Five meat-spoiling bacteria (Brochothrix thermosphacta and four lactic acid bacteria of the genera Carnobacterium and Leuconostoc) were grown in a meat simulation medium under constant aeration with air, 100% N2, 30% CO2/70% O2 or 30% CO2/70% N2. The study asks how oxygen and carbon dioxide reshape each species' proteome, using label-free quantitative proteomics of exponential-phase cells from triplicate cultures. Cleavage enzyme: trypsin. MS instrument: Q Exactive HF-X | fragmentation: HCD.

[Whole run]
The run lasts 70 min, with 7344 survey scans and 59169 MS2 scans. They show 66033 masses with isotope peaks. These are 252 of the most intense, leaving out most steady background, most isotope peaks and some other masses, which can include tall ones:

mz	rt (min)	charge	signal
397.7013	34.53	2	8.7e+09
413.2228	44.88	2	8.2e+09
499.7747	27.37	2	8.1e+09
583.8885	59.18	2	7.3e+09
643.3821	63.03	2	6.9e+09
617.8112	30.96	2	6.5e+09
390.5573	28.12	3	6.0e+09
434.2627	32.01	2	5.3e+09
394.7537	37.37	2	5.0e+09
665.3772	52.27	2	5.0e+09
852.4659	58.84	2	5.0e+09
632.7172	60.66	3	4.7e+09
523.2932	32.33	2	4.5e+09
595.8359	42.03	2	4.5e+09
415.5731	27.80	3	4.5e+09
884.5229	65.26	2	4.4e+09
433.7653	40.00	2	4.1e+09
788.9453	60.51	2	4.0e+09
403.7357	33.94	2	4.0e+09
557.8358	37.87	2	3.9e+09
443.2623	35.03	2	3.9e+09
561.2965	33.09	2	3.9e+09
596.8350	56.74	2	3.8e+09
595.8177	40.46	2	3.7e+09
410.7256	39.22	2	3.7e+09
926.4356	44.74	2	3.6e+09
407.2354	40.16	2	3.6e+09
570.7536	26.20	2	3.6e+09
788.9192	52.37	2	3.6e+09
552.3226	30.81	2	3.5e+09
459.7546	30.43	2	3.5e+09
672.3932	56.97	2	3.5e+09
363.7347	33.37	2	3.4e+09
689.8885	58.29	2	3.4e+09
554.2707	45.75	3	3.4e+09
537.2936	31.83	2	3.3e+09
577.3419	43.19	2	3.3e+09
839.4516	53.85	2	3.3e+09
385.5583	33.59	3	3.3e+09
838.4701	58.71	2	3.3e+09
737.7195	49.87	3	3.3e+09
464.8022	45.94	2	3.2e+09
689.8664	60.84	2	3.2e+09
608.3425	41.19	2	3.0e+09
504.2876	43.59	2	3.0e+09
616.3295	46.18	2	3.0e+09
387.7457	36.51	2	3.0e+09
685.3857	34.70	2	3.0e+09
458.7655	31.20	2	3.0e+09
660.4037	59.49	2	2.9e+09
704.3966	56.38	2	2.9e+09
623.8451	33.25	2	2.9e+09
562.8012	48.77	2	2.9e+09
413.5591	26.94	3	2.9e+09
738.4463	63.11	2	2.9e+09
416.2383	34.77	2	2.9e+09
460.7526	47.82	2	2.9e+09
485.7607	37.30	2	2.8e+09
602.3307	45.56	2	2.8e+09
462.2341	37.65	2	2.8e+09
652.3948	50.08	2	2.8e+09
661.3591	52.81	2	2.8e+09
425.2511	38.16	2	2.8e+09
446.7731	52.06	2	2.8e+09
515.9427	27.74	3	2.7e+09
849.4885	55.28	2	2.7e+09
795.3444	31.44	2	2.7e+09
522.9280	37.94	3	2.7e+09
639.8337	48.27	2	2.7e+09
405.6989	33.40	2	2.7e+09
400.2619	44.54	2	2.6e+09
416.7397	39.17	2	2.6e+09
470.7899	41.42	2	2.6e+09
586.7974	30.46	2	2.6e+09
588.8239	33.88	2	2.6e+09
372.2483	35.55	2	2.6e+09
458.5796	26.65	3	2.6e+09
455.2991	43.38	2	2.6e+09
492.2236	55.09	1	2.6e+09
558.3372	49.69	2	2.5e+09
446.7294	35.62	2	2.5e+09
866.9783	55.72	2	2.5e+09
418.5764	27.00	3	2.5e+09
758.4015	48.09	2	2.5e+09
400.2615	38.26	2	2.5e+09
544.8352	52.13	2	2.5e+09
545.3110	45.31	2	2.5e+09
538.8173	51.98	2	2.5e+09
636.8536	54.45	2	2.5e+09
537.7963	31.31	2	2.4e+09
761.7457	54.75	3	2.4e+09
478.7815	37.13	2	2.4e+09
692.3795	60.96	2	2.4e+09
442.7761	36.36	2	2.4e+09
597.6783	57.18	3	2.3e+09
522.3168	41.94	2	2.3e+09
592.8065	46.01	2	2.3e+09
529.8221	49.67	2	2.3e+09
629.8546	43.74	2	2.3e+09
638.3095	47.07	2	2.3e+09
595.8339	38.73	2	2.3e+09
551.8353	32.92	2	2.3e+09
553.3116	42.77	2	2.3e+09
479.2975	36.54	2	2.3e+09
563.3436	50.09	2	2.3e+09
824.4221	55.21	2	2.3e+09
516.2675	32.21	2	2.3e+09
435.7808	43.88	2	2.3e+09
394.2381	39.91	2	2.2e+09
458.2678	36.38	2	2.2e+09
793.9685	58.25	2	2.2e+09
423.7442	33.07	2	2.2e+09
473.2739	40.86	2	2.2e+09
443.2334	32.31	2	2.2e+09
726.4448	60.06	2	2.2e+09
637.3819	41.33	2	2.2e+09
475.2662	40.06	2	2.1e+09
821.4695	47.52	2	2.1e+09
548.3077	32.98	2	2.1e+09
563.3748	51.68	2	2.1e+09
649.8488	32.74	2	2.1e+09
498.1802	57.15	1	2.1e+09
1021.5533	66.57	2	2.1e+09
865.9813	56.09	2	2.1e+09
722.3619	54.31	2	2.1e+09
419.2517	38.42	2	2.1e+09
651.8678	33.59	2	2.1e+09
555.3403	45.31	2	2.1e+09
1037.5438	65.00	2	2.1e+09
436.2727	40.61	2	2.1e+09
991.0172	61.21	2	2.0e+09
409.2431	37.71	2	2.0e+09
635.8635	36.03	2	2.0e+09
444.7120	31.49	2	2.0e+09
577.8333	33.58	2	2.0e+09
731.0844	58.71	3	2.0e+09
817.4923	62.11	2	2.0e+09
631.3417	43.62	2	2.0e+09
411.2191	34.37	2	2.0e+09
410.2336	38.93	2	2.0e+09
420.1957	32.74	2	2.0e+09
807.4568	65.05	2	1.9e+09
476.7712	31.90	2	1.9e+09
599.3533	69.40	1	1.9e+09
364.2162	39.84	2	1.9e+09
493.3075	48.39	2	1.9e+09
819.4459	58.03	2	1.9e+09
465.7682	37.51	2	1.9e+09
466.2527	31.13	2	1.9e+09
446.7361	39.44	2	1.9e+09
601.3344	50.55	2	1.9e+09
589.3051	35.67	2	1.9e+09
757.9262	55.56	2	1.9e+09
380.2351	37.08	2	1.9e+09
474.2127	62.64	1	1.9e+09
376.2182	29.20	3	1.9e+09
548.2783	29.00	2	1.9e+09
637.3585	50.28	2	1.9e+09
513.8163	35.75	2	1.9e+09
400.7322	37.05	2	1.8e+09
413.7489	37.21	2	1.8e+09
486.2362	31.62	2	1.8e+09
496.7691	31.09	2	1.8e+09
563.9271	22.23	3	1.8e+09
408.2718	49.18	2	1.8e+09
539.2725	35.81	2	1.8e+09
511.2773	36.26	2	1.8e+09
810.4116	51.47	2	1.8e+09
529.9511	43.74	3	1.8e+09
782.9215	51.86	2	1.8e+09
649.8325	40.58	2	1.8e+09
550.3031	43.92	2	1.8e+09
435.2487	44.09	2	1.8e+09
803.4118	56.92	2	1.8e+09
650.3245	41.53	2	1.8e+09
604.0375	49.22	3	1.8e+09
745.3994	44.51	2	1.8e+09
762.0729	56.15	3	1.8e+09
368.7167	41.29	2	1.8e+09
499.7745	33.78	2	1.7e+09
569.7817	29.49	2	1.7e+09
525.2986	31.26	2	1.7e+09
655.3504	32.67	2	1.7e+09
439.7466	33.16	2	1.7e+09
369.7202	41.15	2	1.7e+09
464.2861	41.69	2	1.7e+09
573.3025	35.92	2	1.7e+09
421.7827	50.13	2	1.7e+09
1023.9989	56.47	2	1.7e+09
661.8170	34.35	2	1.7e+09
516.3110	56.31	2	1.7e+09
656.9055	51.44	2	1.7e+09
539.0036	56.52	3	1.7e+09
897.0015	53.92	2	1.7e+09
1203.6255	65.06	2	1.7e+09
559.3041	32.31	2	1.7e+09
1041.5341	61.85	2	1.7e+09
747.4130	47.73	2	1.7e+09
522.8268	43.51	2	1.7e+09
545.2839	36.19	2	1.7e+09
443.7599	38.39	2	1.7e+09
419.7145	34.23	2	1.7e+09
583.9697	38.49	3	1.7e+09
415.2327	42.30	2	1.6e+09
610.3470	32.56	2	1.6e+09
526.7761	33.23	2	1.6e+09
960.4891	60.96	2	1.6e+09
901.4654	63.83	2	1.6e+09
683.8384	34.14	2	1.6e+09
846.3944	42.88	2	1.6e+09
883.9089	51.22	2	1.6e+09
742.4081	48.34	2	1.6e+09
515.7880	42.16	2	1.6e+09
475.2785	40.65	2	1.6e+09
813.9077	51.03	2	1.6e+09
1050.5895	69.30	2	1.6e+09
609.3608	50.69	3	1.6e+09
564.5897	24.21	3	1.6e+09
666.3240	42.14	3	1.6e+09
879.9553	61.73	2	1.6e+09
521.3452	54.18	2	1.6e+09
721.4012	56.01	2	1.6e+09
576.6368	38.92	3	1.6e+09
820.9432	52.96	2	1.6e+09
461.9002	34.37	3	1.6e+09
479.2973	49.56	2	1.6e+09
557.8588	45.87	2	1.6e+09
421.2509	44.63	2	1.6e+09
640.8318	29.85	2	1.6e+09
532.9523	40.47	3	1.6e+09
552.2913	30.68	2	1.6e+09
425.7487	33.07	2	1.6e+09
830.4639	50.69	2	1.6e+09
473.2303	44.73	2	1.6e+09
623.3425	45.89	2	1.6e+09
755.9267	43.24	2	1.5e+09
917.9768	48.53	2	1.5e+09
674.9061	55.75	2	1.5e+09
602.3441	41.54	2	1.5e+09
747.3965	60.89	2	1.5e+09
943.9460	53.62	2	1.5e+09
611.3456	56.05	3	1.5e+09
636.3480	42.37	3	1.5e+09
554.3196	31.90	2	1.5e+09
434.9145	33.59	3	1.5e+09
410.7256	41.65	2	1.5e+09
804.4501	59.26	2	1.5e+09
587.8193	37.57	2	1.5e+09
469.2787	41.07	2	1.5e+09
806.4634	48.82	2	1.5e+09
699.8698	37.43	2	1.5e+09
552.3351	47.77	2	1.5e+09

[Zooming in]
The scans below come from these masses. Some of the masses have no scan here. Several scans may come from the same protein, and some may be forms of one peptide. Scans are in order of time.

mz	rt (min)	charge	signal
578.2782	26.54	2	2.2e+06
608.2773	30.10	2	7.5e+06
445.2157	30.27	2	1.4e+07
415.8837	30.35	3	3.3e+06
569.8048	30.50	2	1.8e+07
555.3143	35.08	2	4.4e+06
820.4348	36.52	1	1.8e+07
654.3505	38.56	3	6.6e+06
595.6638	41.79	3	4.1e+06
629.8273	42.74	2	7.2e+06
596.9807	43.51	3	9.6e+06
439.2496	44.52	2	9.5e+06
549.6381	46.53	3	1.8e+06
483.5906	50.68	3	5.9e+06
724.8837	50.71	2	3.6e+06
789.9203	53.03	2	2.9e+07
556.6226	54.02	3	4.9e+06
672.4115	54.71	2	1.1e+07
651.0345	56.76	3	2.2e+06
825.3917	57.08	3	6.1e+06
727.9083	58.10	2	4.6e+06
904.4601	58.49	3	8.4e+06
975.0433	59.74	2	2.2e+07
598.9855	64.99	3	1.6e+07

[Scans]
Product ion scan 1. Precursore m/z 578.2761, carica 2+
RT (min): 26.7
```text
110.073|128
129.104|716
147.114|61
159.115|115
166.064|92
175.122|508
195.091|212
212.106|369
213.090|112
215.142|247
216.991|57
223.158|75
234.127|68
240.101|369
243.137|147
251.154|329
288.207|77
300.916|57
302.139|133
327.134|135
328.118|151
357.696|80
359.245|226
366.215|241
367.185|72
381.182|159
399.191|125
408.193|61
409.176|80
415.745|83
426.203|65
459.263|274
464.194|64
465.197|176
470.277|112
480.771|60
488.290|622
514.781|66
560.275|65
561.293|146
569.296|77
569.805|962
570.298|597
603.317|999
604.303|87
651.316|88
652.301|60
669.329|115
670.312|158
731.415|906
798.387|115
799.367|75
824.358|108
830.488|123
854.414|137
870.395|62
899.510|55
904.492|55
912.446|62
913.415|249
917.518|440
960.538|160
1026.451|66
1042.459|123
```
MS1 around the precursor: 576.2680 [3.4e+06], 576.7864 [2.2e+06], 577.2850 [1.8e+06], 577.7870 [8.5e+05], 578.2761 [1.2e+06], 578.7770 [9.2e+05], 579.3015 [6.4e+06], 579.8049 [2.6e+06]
Fragment assignments:
* 302.139 = y3+ +PDA
* 798.387 = y7+
* 913.415 = y8+ +D
* 1042.459 = y9+ +E
* 243.137 = b2+ +IE
* 854.414 = b7+
* 215.142 = a2+
ID: IEDERPNPDA [0.80]; else something unlisted [0.20]
Protein: histidine kinase (kdpD, A0A1D2KNF9), if the peptide is right

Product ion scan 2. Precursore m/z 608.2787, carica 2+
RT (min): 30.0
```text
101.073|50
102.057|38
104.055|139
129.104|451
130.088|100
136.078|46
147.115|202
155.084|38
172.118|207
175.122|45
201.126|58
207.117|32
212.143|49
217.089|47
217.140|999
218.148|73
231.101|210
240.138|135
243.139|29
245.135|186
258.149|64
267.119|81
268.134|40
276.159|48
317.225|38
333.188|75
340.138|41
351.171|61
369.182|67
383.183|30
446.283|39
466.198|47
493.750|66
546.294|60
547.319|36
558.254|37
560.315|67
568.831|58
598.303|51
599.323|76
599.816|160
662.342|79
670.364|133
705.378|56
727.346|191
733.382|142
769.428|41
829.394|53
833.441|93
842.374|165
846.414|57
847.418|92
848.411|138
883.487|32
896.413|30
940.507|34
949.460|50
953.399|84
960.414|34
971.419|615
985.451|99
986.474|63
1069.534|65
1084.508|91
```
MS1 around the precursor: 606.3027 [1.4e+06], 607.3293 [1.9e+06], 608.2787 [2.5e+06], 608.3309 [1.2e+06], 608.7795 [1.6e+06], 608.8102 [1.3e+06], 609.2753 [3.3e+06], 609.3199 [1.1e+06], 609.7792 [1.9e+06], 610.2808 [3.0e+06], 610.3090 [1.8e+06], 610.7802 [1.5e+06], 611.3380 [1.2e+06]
Fragment assignments:
* 231.101 = y2+ +PD
* 598.303 = y5+ +RPN
* 727.346 = y6+ +E
* 842.374 = y7+ +D
* 971.419 = y8+ +E
* 1084.508 = y9+ +I
* 245.135 = b2+ +MI
* 985.451 = b8+
* 217.140 = a2+
* 243.139 = IE internal
* 102.057 = imm(E)
* 104.055 = imm(M)
ID: MIEDERPNPD [0.99]
Protein: histidine kinase (kdpD, A0A1D2KNF9)

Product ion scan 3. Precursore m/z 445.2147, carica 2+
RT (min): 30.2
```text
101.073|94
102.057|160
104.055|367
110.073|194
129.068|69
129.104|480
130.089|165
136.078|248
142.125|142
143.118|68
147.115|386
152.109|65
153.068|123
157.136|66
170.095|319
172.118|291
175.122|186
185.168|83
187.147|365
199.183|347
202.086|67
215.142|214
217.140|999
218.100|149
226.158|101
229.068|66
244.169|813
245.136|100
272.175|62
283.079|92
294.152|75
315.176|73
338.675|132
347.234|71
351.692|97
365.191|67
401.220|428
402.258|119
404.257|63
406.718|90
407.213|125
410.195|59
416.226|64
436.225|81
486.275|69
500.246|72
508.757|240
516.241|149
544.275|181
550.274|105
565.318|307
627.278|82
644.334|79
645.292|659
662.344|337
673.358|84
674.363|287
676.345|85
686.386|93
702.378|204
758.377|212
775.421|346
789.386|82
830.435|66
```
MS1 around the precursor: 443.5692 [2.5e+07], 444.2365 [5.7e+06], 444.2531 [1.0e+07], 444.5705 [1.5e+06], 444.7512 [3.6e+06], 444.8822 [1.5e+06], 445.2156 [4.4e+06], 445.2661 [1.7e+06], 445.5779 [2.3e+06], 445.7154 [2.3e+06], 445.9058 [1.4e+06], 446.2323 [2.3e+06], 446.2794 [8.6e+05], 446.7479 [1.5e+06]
Against scan 2, the neutral mass is about 326.13 Da lighter. The peaks in common include that scan's b2+. Moved by the same mass: scan 2's y5+ to 272.175 (y2+ here), y6+ to 401.220 (y3+ here), y8+ to 645.292 (y5+ here), y9+ to 758.377 (y6+ here).
Fragment assignments:
* 272.175 = y2+ +RP
* 401.220 = y3+ +E
* 645.292 = y5+ +ED
* 758.377 = y6+ +I
* 245.136 = b2+ +MI
* 627.278 = y5-H2O+
* 217.140 = a2+
* 102.057 = imm(E)
* 104.055 = imm(M)
ID: MIEDERP [0.95]
Protein: histidine kinase (kdpD, A0A1D2KNF9)

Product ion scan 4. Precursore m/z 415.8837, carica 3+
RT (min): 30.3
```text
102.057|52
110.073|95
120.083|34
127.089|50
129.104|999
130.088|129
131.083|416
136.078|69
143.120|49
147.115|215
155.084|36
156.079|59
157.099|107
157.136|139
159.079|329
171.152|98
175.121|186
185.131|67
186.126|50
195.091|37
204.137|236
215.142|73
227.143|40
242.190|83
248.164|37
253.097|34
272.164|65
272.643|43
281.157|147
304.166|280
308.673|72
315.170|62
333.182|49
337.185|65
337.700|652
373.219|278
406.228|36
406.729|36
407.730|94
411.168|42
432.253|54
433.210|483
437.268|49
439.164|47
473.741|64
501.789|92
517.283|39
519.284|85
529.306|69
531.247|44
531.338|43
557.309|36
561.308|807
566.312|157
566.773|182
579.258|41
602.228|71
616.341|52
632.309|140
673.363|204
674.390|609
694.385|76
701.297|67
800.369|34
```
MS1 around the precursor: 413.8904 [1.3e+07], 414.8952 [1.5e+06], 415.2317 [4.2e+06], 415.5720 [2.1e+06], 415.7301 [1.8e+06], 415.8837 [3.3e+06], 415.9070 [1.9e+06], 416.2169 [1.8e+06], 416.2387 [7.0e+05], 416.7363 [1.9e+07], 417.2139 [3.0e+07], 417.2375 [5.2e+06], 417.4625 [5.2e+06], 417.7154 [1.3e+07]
Fragment assignments:
* 147.115 = y1+ +K
* 204.137 = y2+ +G
* 333.182 = y3+ +E
* 432.253 = y4+ +V
* 694.385 = y6+ +YV
* 473.741 = y8++ +DH
* 566.773 = y10++ +AD
* 185.131 = b2+ +IA
* 129.104 = y1-H2O+
* 130.088 = y1-NH3+
* 186.126 = y2-H2O+
* 315.170 = y3-H2O+
* 157.136 = a2+
* 272.164 = a3+
* 102.057 = imm(E)
* 110.073 = imm(H)
* 136.078 = imm(Y)
ID: IADDHYVVEGK [0.90]
Protein: Putative magnesium efflux pump (yhdP, A0A2X0RRQ0)

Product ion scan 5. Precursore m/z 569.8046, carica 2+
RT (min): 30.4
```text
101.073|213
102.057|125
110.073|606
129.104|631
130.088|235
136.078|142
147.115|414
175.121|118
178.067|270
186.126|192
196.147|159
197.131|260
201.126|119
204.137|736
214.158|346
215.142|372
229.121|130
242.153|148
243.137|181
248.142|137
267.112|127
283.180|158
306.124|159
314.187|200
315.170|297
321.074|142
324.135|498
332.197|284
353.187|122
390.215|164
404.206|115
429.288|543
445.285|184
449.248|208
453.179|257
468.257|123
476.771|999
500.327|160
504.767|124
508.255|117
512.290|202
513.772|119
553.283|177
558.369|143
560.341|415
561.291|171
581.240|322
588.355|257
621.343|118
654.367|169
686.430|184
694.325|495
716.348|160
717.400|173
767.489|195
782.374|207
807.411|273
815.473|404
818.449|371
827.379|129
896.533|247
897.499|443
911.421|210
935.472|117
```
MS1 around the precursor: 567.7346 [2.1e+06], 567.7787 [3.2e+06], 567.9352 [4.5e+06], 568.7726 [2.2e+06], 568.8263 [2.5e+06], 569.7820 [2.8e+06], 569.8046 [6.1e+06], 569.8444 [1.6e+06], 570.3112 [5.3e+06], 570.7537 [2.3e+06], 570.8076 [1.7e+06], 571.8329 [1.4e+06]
Fragment assignments:
* 147.115 = y1+ +K
* 204.137 = y2+ +G
* 332.197 = y3+ +Q
* 445.285 = y4+ +L
* 558.369 = y5+ +L
* 686.430 = y6+ +Q
* 815.473 = y7+ +E
* 476.771 = y8++ +H
* 512.290 = y9++ +A
* 324.135 = b3+ +DAH
* 453.179 = b4+ +E
* 581.240 = b5+ +Q
* 694.325 = b6+ +L
* 807.411 = b7+ +L
* 404.206 = b7++
* 935.472 = b8+ +Q
* 129.104 = y1-H2O+
* 130.088 = y1-NH3+
* 186.126 = y2-H2O+
* 314.187 = y3-H2O+
* 315.170 = y3-NH3+
* 468.257 = y8-NH3++
* 306.124 = b3-H2O+
* 561.291 = p-NH3++
* 267.112 = HE internal
* 508.255 = HEQL internal
* 101.073 = imm(Q)
* 102.057 = imm(E)
* 110.073 = imm(H)
ID: DAHEQLLQGK [0.99]
Protein: histidine kinase (kdpD, A0A1D2KNF9)
Further peaks fit a co-eluting peptide: QIEGPLAPGKK, 2+, precursor 569.34. Ions: b2+ 242.153, y4+ 429.288, y5+ 500.327, y8+ 767.489, y9+ 896.533

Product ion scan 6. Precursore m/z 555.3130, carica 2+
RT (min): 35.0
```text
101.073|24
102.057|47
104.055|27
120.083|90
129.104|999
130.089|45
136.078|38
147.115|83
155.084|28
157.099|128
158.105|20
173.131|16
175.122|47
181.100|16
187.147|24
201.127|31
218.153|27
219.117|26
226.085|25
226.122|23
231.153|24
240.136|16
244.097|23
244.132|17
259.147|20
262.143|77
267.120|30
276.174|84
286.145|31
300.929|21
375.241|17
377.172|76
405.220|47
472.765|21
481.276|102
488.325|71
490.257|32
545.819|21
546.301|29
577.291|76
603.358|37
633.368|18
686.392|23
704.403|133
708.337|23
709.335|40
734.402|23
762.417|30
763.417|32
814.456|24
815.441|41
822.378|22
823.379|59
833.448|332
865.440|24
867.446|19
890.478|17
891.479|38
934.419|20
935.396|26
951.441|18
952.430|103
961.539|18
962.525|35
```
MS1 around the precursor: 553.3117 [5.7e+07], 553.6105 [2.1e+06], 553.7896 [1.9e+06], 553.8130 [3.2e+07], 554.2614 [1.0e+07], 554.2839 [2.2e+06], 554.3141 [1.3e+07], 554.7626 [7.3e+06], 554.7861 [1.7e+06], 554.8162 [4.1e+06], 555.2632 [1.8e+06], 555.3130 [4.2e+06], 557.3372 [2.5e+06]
Fragment assignments:
* 175.122 = y1+ +R
* 375.241 = y3+ +TV
* 488.325 = y4+ +L
* 603.358 = y5+ +D
* 704.403 = y6+ +T
* 833.448 = y7+ +E
* 961.539 = y8+ +K
* 481.276 = y8++
* 276.174 = b2+ +FK
* 405.220 = b3+ +E
* 686.392 = y6-H2O+
* 815.441 = y7-H2O+
* 472.765 = y8-NH3++
* 259.147 = b2-NH3+
* 546.301 = p-NH3++
* 102.057 = imm(E)
* 120.083 = imm(F)
ID: FKETDLTVR picked at isotope +1 [0.99]
Protein: histidine kinase (kdpD, A0A1D2KNF9)

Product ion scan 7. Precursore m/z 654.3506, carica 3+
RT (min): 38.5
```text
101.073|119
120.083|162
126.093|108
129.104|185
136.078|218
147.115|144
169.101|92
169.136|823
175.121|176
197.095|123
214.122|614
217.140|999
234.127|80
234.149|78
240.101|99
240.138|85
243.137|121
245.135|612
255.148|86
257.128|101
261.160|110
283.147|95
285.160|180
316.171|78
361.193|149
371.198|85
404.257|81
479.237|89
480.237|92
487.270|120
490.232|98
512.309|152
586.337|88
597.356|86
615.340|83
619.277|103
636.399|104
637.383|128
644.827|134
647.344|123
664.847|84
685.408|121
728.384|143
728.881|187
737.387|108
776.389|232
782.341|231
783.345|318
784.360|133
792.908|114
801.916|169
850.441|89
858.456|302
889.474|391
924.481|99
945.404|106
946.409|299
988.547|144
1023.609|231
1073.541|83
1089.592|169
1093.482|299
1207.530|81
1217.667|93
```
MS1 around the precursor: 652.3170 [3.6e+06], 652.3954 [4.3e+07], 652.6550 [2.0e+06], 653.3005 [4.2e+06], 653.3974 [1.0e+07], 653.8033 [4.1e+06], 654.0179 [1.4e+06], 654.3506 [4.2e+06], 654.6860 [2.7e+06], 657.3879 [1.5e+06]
Fragment assignments:
* 147.115 = y1+ +K
* 404.257 = y3+ +KE
* 647.344 = y5+ +NE
* 776.389 = y6+ +E
* 889.474 = y7+ +I
* 988.547 = y8+ +V
* 1089.592 = y9+ +T
* 737.387 = y12++ +QQQ
* 801.916 = y13++ +E
* 858.456 = y14++ +I
* 245.135 = b2+ +LM
* 487.270 = b4+ +IE
* 129.104 = y1-H2O+
* 664.847 = y11-NH3++
* 728.384 = y12-H2O++
* 728.881 = y12-NH3++
* 792.908 = y13-H2O++
* 217.140 = a2+
* 371.198 = IEQ internal
* 101.073 = imm(Q)
ID: LMIEQQQTVIENEKEK picked at isotope +1 [0.99]
Protein: histidine kinase (kdpD, A0A1D2KNF9)

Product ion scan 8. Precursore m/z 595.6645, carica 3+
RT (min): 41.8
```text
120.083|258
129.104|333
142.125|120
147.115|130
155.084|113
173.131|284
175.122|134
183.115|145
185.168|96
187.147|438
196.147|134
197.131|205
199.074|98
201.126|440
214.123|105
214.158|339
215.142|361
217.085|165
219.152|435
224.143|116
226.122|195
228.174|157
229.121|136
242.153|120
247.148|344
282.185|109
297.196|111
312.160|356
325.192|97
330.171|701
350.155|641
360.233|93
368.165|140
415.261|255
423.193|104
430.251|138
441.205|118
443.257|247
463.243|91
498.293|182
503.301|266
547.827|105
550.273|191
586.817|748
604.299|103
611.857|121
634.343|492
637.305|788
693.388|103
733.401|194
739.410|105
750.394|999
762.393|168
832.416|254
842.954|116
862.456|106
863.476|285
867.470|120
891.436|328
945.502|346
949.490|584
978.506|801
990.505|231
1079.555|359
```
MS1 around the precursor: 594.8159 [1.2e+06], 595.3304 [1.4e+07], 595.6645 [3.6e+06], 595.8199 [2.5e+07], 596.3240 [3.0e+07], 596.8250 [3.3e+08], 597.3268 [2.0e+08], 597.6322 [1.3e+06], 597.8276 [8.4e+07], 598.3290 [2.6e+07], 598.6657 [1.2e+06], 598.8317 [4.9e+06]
Fragment assignments: nothing assigned
ID: not identified

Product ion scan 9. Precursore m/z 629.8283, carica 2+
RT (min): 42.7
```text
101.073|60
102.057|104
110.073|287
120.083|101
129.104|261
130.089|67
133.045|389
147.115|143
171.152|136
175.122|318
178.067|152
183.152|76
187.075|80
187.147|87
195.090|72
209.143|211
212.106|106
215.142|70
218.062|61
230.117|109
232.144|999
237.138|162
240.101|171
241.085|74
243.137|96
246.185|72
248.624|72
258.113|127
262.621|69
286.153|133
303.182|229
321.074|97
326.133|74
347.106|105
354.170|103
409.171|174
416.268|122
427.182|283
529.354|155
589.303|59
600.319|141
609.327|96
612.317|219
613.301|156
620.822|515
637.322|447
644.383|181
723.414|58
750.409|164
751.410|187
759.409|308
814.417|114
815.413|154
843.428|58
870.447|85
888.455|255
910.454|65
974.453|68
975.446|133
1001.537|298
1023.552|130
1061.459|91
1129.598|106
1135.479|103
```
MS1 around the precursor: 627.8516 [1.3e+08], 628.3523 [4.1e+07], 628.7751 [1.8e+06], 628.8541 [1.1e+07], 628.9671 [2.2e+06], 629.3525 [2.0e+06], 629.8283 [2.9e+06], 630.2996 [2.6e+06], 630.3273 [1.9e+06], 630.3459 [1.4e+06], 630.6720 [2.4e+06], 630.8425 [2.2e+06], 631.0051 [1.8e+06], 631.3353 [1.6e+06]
Fragment assignments:
* 175.122 = y1+ +R
* 303.182 = y2+ +Q
* 416.268 = y3+ +I
* 529.354 = y4+ +L
* 644.383 = y5+ +D
* 759.409 = y6+ +D
* 888.455 = y7+ +E
* 1001.537 = y8+ +L
* 258.113 = b2+ +QE
* 286.153 = y2-NH3+
* 870.447 = y7-H2O+
* 240.101 = b2-H2O+
* 241.085 = b2-NH3+
* 354.170 = b3-NH3+
* 101.073 = a1+
* 230.117 = a2+
* 620.822 = p-H2O++
* 102.057 = imm(E)
ID: QELEDDLIQR [0.99]
Protein: histidine kinase (kdpD, A0A1D2KNF9)

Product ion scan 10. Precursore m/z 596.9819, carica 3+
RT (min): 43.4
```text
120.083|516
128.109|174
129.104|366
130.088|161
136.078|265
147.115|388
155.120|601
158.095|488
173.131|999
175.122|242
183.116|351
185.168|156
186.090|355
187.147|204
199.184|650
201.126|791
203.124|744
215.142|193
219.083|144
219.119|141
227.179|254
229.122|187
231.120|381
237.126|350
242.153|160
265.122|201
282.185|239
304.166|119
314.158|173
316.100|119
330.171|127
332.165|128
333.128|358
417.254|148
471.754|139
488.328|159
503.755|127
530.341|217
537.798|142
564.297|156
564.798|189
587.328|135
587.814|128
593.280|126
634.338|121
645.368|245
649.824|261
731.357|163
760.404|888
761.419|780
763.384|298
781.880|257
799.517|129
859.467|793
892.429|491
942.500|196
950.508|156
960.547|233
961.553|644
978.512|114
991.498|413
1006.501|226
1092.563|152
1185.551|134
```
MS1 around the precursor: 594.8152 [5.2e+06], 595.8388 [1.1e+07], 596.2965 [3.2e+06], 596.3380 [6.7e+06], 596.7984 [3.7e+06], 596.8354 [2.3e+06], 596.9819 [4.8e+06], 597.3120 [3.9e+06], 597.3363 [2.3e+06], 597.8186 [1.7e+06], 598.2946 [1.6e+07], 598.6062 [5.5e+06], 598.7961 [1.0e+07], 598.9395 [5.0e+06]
Fragment assignments:
* 147.115 = y1+ +K
* 1185.551 = y10+
* 593.280 = y10++
* 649.824 = y11++ +L
* 731.357 = y12++ +Y
* 781.880 = y13++ +T
* 227.179 = b2+ +LL
* 129.104 = y1-H2O+
* 130.088 = y1-NH3+
* 199.184 = a2+
* 136.078 = imm(Y)
ID: LLTYLDEEHIQGTEK [0.90]
Protein: histidine kinase (kdpD, A0A1D2KNF9)

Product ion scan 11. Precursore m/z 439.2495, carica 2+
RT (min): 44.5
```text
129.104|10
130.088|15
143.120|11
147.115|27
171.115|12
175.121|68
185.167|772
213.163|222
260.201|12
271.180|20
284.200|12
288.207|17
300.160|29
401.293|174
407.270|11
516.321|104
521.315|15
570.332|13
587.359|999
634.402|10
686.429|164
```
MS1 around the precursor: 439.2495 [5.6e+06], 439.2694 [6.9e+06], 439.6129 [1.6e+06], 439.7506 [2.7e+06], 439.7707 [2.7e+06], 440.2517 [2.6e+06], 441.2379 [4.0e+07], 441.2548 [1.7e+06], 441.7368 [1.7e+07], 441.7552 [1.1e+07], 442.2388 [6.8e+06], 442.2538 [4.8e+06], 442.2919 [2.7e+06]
Fragment assignments:
* 147.115 = y1+ +K
* 260.201 = y2+ +L
* 407.270 = y3+ +F
* 521.315 = y4+ +N
* 634.402 = y5+ +L
* 129.104 = y1-H2O+
* 130.088 = y1-NH3+
ID: ENLNFLK [0.90]
Protein: histidine kinase (kdpD, A0A1D2KNF9)

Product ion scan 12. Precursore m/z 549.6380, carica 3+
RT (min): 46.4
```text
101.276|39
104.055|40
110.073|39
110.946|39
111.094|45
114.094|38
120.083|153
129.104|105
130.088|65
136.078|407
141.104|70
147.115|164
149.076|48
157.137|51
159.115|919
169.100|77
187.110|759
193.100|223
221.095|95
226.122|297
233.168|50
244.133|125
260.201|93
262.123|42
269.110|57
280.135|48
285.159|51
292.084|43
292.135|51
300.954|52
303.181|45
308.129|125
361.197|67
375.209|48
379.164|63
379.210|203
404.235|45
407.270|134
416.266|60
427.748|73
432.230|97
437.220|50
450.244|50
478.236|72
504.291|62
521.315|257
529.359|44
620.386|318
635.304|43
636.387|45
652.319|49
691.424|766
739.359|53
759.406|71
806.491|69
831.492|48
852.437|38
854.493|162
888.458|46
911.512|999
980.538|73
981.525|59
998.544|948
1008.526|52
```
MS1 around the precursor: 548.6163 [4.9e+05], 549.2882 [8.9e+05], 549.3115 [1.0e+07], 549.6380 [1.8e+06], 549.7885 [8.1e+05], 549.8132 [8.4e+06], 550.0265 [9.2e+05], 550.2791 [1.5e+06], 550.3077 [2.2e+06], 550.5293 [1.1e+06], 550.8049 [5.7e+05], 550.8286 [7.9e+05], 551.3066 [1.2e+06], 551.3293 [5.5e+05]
Against scan 9, this peptide measures about 388.25 Da heavier. Recurring here: that scan's y2+, y3+, y6+ and y7+.
Fragment assignments:
* 303.181 = y2+ +QR
* 416.266 = y3+ +I
* 759.406 = y6+ +DDL
* 888.458 = y7+ +E
* 233.168 = a2+
* 120.083 = imm(F)
ID: LFKQELEDDLIQR [0.90]
Protein: histidine kinase (kdpD, A0A1D2KNF9)

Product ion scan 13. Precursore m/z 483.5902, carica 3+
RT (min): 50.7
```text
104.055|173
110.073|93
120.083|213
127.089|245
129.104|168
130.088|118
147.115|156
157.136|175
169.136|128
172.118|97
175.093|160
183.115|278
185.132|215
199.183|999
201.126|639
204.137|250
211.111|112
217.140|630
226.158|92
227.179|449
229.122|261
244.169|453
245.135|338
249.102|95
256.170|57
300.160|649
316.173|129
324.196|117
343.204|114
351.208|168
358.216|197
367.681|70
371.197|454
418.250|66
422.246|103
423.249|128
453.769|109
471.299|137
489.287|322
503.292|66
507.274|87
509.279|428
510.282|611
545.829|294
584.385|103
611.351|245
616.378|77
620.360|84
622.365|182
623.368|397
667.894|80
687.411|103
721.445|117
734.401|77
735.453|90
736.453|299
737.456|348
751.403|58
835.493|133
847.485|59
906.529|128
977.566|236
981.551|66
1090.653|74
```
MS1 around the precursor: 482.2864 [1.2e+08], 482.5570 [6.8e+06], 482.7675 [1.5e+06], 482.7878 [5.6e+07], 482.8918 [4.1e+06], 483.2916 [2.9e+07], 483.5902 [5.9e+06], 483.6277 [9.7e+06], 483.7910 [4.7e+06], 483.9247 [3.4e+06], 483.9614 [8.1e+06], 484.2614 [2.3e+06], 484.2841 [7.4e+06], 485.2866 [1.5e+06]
Fragment assignments:
* 147.115 = y1+ +K
* 503.292 = y4+ +ENL
* 616.378 = y5+ +L
* 687.411 = y6+ +A
* 981.551 = y8+ +FF
* 129.104 = y1-H2O+
* 130.088 = y1-NH3+
* 175.093 = a2+
* 104.055 = imm(M)
* 110.073 = imm(H)
* 120.083 = imm(F)
ID: AMQHFFALENLK [0.90]
Protein: histidine kinase (kdpD, A0A1D2KNF9)
Further peaks fit a co-eluting peptide: ILMLAANHILNPK, 3+, precursor 483.29. Ions: b2+ 227.179, y2+ 244.169, y3+ 358.216, y4+ 471.299, y5+ 584.385, y6+ 721.445, y7+ 835.493, y8+ 906.529, y9+ 977.566, y10+ 1090.653

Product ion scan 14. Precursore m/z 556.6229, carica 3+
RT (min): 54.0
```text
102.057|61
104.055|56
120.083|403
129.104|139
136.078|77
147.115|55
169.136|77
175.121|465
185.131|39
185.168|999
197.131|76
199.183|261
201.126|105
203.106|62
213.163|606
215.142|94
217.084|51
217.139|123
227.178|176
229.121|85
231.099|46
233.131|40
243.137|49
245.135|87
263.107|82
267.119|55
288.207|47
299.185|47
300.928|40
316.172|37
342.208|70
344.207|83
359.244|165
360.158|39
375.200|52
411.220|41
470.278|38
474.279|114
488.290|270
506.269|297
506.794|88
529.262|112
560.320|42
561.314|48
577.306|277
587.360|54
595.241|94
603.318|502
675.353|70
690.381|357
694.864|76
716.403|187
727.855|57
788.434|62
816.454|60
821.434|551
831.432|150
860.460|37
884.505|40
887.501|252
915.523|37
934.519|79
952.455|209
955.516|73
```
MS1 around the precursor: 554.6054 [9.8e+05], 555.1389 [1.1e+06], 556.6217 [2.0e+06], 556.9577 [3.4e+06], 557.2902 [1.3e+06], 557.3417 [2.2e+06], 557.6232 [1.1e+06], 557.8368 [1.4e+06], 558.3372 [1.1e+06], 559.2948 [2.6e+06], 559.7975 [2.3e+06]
Fragment assignments:
* 175.121 = y1+ +R
* 288.207 = y2+ +L
* 359.244 = y3+ +A
* 488.290 = y4+ +E
* 603.318 = y5+ +D
* 716.403 = y6+ +L
* 831.432 = y7+ +D
* 474.279 = b4+
* 561.314 = b5+ +S
* 952.455 = b8+ +EFD
* 470.278 = y4-H2O+
* 102.057 = imm(E)
* 104.055 = imm(M)
* 120.083 = imm(F)
ID: KMTLSEFDLDEALR [0.99]
Protein: histidine kinase (kdpD, A0A1D2KNF9)
Further peaks fit a co-eluting peptide: IIVLDLSANR, 2+, precursor 557.34. Ions: b2+ 227.178, y5+ 560.320, y6+ 675.353, y7+ 788.434, y8+ 887.501

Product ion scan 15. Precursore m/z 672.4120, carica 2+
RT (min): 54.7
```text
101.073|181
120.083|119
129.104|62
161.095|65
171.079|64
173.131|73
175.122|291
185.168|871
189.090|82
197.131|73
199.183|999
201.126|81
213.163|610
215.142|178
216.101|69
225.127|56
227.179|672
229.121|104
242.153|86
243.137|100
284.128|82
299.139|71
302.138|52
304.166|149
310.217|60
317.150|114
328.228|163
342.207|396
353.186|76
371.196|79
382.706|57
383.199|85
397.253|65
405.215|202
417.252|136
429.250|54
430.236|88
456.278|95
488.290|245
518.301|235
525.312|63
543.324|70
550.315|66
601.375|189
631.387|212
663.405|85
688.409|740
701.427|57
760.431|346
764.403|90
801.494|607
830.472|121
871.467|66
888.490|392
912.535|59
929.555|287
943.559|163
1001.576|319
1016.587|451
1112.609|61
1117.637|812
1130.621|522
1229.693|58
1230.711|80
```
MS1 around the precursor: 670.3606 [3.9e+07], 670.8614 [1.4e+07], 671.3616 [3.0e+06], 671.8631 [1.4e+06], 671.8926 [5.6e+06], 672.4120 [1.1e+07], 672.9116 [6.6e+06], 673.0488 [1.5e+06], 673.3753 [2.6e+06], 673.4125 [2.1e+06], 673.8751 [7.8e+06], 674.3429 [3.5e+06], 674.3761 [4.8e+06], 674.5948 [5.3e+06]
Fragment assignments:
* 175.122 = y1+ +R
* 304.166 = y2+ +E
* 417.252 = y3+ +L
* 488.290 = y4+ +A
* 601.375 = y5+ +L
* 688.409 = y6+ +S
* 801.494 = y7+ +L
* 929.555 = y8+ +Q
* 1016.587 = y9+ +S
* 1117.637 = y10+ +T
* 227.179 = b2+ +LL
* 328.228 = b3+ +T
* 543.324 = b5+ +SQ
* 912.535 = y8-NH3+
* 456.278 = y8-H2O++
* 550.315 = y10-H2O++
* 310.217 = b3-H2O+
* 397.253 = b4-H2O+
* 525.312 = b5-H2O+
* 199.183 = a2+
* 663.405 = p-H2O++
* 161.095 = TS-CO internal
* 171.079 = TS-H2O internal
* 173.131 = LS-CO internal
* 189.090 = TS internal
* 197.131 = LT-H2O internal
* 201.126 = LS internal
* 215.142 = LT internal
* 216.101 = SQ internal
* 225.127 = LE-H2O internal
* 242.153 = QL internal
* 243.137 = LE internal
* 299.139 = TSQ-H2O internal
* 317.150 = TSQ internal
* 430.236 = LTSQ internal
* 101.073 = imm(Q)
ID: LLTSQLSLALER [0.90]
Protein: histidine kinase (kdpD, A0A1D2KNF9)
Further peaks fit a co-eluting peptide: IVELQEIITER, 2+, precursor 671.89. Ions: b2+ 213.163, b3+ 342.207, y3+ 405.215, y4+ 518.301, y5+ 631.387, y6+ 760.431, y7+ 888.490, y8+ 1001.576, y9+ 1130.621, y10+ 1229.693

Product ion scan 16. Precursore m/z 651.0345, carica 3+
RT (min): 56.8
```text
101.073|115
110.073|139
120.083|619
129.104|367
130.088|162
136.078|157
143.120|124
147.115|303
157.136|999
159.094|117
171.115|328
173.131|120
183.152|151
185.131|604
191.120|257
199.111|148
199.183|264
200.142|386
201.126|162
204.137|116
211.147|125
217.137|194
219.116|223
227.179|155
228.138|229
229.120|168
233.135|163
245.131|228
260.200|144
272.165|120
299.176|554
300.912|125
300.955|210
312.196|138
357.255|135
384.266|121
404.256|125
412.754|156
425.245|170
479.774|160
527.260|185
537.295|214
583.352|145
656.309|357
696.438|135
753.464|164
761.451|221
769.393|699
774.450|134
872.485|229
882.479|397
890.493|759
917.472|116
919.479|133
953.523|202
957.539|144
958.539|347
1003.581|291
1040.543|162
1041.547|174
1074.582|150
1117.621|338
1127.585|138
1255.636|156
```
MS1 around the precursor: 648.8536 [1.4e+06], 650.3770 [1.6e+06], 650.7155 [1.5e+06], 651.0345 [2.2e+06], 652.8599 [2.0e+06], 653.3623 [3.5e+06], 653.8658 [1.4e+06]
Fragment assignments:
* 147.115 = y1+ +K
* 527.260 = y4+ +NHE
* 656.309 = y5+ +E
* 769.393 = y6+ +I
* 882.479 = y7+ +I
* 953.523 = y8+ +A
* 1040.543 = y9+ +S
* 1127.585 = y10+ +S
* 1255.636 = y12+ +GA
* 199.111 = b2+ +TP
* 312.196 = b3+ +L
* 583.352 = b6+ +TGI
* 696.438 = b7+ +L
* 753.464 = b8+ +G
* 129.104 = y1-H2O+
* 130.088 = y1-NH3+
* 171.115 = a2+
* 272.165 = LTG internal
* 110.073 = imm(H)
* 1041.547 = y9+ isotope
ID: TPLTGILGASSAIIENHEK [0.90]
Protein: histidine kinase (kdpD, A0A1D2KNF9)

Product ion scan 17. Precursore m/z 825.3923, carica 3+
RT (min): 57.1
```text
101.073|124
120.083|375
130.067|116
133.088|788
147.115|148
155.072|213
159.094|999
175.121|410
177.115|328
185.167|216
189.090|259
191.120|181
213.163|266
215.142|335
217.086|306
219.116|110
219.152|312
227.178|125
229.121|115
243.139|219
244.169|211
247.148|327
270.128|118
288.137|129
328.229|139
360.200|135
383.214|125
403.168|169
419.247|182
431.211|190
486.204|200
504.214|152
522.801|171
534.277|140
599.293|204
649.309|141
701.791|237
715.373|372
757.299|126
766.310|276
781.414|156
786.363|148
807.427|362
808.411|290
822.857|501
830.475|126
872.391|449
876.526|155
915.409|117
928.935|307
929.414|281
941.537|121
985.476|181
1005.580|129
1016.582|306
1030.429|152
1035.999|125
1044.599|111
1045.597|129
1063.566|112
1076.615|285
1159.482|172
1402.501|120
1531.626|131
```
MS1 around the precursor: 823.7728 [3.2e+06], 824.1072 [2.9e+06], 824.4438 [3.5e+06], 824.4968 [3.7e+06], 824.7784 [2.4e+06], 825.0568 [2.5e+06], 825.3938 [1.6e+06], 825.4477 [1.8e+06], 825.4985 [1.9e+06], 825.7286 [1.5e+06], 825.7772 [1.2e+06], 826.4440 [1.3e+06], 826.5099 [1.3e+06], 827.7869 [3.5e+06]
Fragment assignments:
* 175.121 = y1+ +R
* 419.247 = y3+ +LM
* 534.277 = y4+ +D
* 649.309 = y5+ +D
* 786.363 = y6+ +H
* 915.409 = y7+ +E
* 1030.429 = y8+ +D
* 1159.482 = y9+ +E
* 701.791 = y11++ +NE
* 1531.626 = y12+ +E
* 766.310 = y12++
* 822.857 = y13++ +I
* 872.391 = y14++ +V
* 928.935 = y15++ +L
* 985.476 = y16++ +L
* 1035.999 = y17++ +T
* 217.086 = b2+ +SE
* 403.168 = b3+ +W
* 504.214 = b4+ +T
* 757.299 = y12-H2O++
* 486.204 = b4-H2O+
* 599.293 = b5-H2O+
* 189.090 = a2+
* 185.167 = LV-CO internal
* 213.163 = LV internal
* 215.142 = TL internal
* 227.178 = LL internal
* 229.121 = DL internal
* 243.139 = IE internal
* 270.128 = WT-H2O internal
* 288.137 = WT internal
* 328.229 = TLL internal
* 159.094 = imm(W)
ID: SEWTLLVIENEEDEHDDLMR picked at isotope +1 [0.99]
Protein: histidine kinase (kdpD, A0A1D2KNF9)

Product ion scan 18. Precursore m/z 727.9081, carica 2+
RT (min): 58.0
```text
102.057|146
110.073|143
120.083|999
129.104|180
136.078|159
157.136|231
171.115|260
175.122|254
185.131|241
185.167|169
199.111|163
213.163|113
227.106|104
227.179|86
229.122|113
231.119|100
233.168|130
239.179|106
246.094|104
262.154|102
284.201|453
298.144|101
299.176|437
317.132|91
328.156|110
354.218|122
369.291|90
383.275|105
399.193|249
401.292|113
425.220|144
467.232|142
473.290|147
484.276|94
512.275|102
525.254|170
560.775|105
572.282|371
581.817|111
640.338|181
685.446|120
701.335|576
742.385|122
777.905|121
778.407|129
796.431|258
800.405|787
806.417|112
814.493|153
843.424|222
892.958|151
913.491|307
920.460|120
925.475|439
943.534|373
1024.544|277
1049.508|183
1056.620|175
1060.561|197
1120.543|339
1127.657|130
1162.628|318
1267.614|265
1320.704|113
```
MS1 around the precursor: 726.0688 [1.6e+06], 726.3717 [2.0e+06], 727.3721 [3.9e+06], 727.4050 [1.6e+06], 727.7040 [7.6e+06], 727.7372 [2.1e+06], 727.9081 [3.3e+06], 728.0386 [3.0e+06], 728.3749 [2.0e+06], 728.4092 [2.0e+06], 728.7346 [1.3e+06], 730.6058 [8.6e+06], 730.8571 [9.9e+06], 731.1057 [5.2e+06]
Fragment assignments:
* 175.122 = y1+ +R
* 473.290 = y5+
* 685.446 = y7+ +IV
* 814.493 = y8+ +E
* 943.534 = y9+ +E
* 1056.620 = y10+ +I
* 1127.657 = y11+ +A
* 199.111 = b2+ +TP
* 328.156 = b3+ +E
* 399.193 = b4+ +A
* 512.275 = b5+ +I
* 171.115 = a2+
* 102.057 = imm(E)
ID: TPEAIEEIVGAAVR [0.99]
Protein: histidine kinase (kdpD, A0A1D2KNF9)
Further peaks fit a co-eluting peptide: SELHPEINEAFIVEFYSR, 3+, precursor 727.37. Ions: y2+ 262.154, y3+ 425.220, b4+ 467.232, y5+ 701.335, y6+ 800.405, b7+ 806.417, y7+ 913.491, b8+ 920.460, b9+ 1049.508, y8+ 1060.561, b10+ 1120.543, b11+ 1267.614

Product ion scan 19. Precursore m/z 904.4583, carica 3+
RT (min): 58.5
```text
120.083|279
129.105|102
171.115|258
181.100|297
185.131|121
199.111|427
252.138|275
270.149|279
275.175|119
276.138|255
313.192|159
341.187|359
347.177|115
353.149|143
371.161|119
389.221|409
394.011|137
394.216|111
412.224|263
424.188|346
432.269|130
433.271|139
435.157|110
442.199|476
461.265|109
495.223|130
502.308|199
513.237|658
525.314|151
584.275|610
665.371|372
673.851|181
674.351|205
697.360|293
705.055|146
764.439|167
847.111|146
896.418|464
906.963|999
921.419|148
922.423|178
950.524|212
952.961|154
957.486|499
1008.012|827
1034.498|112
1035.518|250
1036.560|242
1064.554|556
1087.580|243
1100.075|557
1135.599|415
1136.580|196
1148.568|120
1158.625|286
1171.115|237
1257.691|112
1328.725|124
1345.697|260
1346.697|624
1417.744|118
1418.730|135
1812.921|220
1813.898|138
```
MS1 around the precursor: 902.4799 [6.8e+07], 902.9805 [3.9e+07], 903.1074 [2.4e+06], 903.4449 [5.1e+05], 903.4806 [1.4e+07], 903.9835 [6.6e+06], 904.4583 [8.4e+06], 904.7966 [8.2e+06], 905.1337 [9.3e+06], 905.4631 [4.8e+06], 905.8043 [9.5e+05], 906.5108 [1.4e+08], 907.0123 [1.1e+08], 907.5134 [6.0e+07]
Fragment assignments:
* 275.175 = y2+ +QK
* 389.221 = y3+ +N
* 502.308 = y4+ +L
* 665.371 = y5+ +Y
* 764.439 = y6+ +V
* 950.524 = y7+ +W
* 1087.580 = y8+ +H
* 1158.625 = y9+ +A
* 1257.691 = y10+ +V
* 1328.725 = y11+ +A
* 1812.921 = y15+
* 906.963 = y15++
* 957.486 = y16++ +T
* 1008.012 = y17++ +T
* 1064.554 = y18++ +L
* 1100.075 = y19++ +A
* 1135.599 = y20++ +A
* 1171.115 = y21++ +A
* 847.111 = y23+++ +PT
* 371.161 = b4+
* 442.199 = b5+ +A
* 513.237 = b6+ +A
* 584.275 = b7+ +A
* 697.360 = b8+ +L
* 129.105 = y1-H2O+
* 353.149 = b4-H2O+
* 424.188 = b5-H2O+
* 495.223 = b6-H2O+
* 171.115 = AV internal
* 181.100 = PT-H2O internal
* 185.131 = AL internal
* 199.111 = PT internal
* 252.138 = PTA-H2O internal
* 270.149 = PTA internal
* 341.187 = PTAA internal
* 412.224 = PTAAA internal
* 525.314 = PTAAAL internal
ID: GDPTAAALTTPEEEAVAHWVYLNQK [0.99]
Protein: histidine kinase (kdpD, A0A1D2KNF9)

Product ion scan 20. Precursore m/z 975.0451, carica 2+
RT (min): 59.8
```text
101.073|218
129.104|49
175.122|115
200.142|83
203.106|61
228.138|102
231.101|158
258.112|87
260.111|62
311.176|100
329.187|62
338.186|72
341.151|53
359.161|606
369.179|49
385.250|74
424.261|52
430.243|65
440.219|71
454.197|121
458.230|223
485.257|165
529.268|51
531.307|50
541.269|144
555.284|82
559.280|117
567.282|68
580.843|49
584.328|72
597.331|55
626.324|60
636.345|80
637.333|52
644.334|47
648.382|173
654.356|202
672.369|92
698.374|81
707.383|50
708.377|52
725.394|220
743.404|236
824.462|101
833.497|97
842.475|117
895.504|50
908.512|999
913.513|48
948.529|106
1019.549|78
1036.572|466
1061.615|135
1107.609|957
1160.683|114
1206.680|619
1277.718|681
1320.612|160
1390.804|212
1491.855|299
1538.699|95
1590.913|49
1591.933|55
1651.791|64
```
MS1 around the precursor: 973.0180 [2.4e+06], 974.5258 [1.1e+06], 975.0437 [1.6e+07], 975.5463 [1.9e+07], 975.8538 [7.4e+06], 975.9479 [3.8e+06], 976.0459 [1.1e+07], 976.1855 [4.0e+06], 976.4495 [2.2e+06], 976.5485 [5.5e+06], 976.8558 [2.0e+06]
Fragment assignments:
* 175.122 = y1+ +R
* 338.186 = y2+ +Y
* 485.257 = y3+ +F
* 584.328 = y4+ +V
* 698.374 = y5+ +N
* 908.512 = y7+ +PL
* 1036.572 = y8+ +Q
* 1107.609 = y9+ +A
* 1206.680 = y10+ +V
* 1277.718 = y11+ +A
* 1390.804 = y12+ +L
* 1491.855 = y13+ +T
* 1590.913 = y14+ +V
* 231.101 = b2+ +TE
* 359.161 = b3+ +Q
* 458.230 = b4+ +V
* 559.280 = b5+ +T
* 672.369 = b6+ +L
* 743.404 = b7+ +A
* 842.475 = b8+ +V
* 913.513 = b9+ +A
* 1019.549 = y8-NH3+
* 341.151 = b3-H2O+
* 440.219 = b4-H2O+
* 541.269 = b5-H2O+
* 654.356 = b6-H2O+
* 725.394 = b7-H2O+
* 824.462 = b8-H2O+
* 895.504 = b9-H2O+
* 203.106 = a2+
* 200.142 = QV-CO internal
* 228.138 = QV internal
* 258.112 = EQ internal
* 311.176 = QVT-H2O internal
* 329.187 = QVT internal
* 385.250 = VTLA internal
* 424.261 = PLNV internal
* 101.073 = imm(Q)
ID: TEQVTLAVAQPLNVFYR [0.99]
Protein: Putative magnesium efflux pump (yhdP, A0A2X0RRQ0)

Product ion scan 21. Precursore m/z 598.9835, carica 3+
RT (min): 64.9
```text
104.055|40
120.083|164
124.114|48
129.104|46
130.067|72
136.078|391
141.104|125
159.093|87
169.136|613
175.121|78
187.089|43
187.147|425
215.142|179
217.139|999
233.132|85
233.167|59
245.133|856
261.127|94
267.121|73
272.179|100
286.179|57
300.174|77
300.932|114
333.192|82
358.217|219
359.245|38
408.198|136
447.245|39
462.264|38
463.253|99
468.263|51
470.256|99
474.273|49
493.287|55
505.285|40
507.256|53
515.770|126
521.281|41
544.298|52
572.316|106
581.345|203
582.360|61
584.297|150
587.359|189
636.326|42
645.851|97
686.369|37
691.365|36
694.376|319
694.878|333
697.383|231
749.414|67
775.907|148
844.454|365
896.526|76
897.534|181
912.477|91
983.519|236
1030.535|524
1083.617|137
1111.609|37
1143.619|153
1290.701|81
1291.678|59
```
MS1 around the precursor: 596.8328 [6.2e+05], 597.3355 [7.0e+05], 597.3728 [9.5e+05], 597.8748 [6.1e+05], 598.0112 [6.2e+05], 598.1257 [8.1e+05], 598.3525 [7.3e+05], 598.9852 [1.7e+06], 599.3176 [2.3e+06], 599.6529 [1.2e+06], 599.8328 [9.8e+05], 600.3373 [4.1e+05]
Fragment assignments:
* 175.121 = y1+ +R
* 333.192 = y3+ +SA
* 470.256 = y4+ +H
* 584.297 = y5+ +N
* 697.383 = y6+ +L
* 844.454 = y7+ +F
* 1030.535 = y8+ +W
* 515.770 = y8++
* 1143.619 = y9+ +I
* 572.316 = y9++
* 1290.701 = y10+ +F
* 645.851 = y10++
* 694.376 = y11++ +P
* 463.253 = y11+++
* 775.907 = y12++ +Y
* 245.133 = b2+ +IM
* 408.198 = b3+ +Y
* 507.256 = y8-NH3++
* 217.139 = a2+
* 233.132 = YP-CO internal
* 261.127 = YP internal
* 272.179 = IW-CO internal
* 300.174 = IW internal
* 358.217 = PFI internal
* 447.245 = FIW internal
* 521.281 = YPFI internal
* 544.298 = PFIW internal
* 691.365 = PFIWF internal
* 104.055 = imm(M)
* 120.083 = imm(F)
* 136.078 = imm(Y)
* 159.093 = imm(W)
* 694.878 = y11++ isotope
ID: IMYPFIWFLNHSAR [0.99]
Protein: Putative magnesium efflux pump (yhdP, A0A2X0RRQ0)
Further peaks fit a co-eluting peptide: TLAYLMNMLK, 2+, precursor 599.33. Ions: b2+ 215.142, b3+ 286.179, y4+ 505.285, y5+ 636.326, y6+ 749.414, y7+ 912.477, y8+ 983.519

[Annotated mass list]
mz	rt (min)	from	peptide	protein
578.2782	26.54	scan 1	IEDERPNPDA (uncertain)	kdpD, if the peptide is right
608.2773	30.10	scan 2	MIEDERPNPD	kdpD
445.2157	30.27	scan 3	MIEDERP	kdpD
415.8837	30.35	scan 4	IADDHYVVEGK	yhdP
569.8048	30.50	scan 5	DAHEQLLQGK	kdpD
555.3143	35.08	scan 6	FKETDLTVR picked at isotope +1	kdpD
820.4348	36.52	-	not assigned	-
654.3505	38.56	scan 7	LMIEQQQTVIENEKEK picked at isotope +1	kdpD
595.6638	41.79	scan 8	not assigned	-
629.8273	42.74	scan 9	QELEDDLIQR	kdpD
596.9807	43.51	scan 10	LLTYLDEEHIQGTEK	kdpD
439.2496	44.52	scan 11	ENLNFLK	kdpD
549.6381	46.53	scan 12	LFKQELEDDLIQR	kdpD
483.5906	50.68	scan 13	AMQHFFALENLK	kdpD
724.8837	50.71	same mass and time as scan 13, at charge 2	AMQHFFALENLK	kdpD
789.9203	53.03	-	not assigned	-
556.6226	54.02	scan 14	KMTLSEFDLDEALR	kdpD
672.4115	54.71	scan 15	LLTSQLSLALER	kdpD
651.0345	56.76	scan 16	TPLTGILGASSAIIENHEK	kdpD
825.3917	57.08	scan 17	SEWTLLVIENEEDEHDDLMR picked at isotope +1	kdpD
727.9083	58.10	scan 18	TPEAIEEIVGAAVR	kdpD
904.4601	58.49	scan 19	GDPTAAALTTPEEEAVAHWVYLNQK	kdpD
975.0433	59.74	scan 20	TEQVTLAVAQPLNVFYR	yhdP
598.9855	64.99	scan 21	IMYPFIWFLNHSAR	yhdP

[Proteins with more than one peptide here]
- Scans 2, 3, 5, 6, 7, 9, 10, 11, 12, 13, 14, 15, 16, 17, 18 and 19: 16 peptides of histidine kinase (kdpD, A0A1D2KNF9). These scans cover residues 1-10, 46-55, 89-102, 206-217, 246-260, 274-293, 348-360, 565-589, 631-649, 652-667, 682-700, 743-756 and 762-770 of its 895 residues. Scan 1 may belong here too.
- Scans 4, 20 and 21: 3 peptides of Putative magnesium efflux pump (yhdP, A0A2X0RRQ0). These scans cover residues 130-160 and 355-365 of its 440 residues.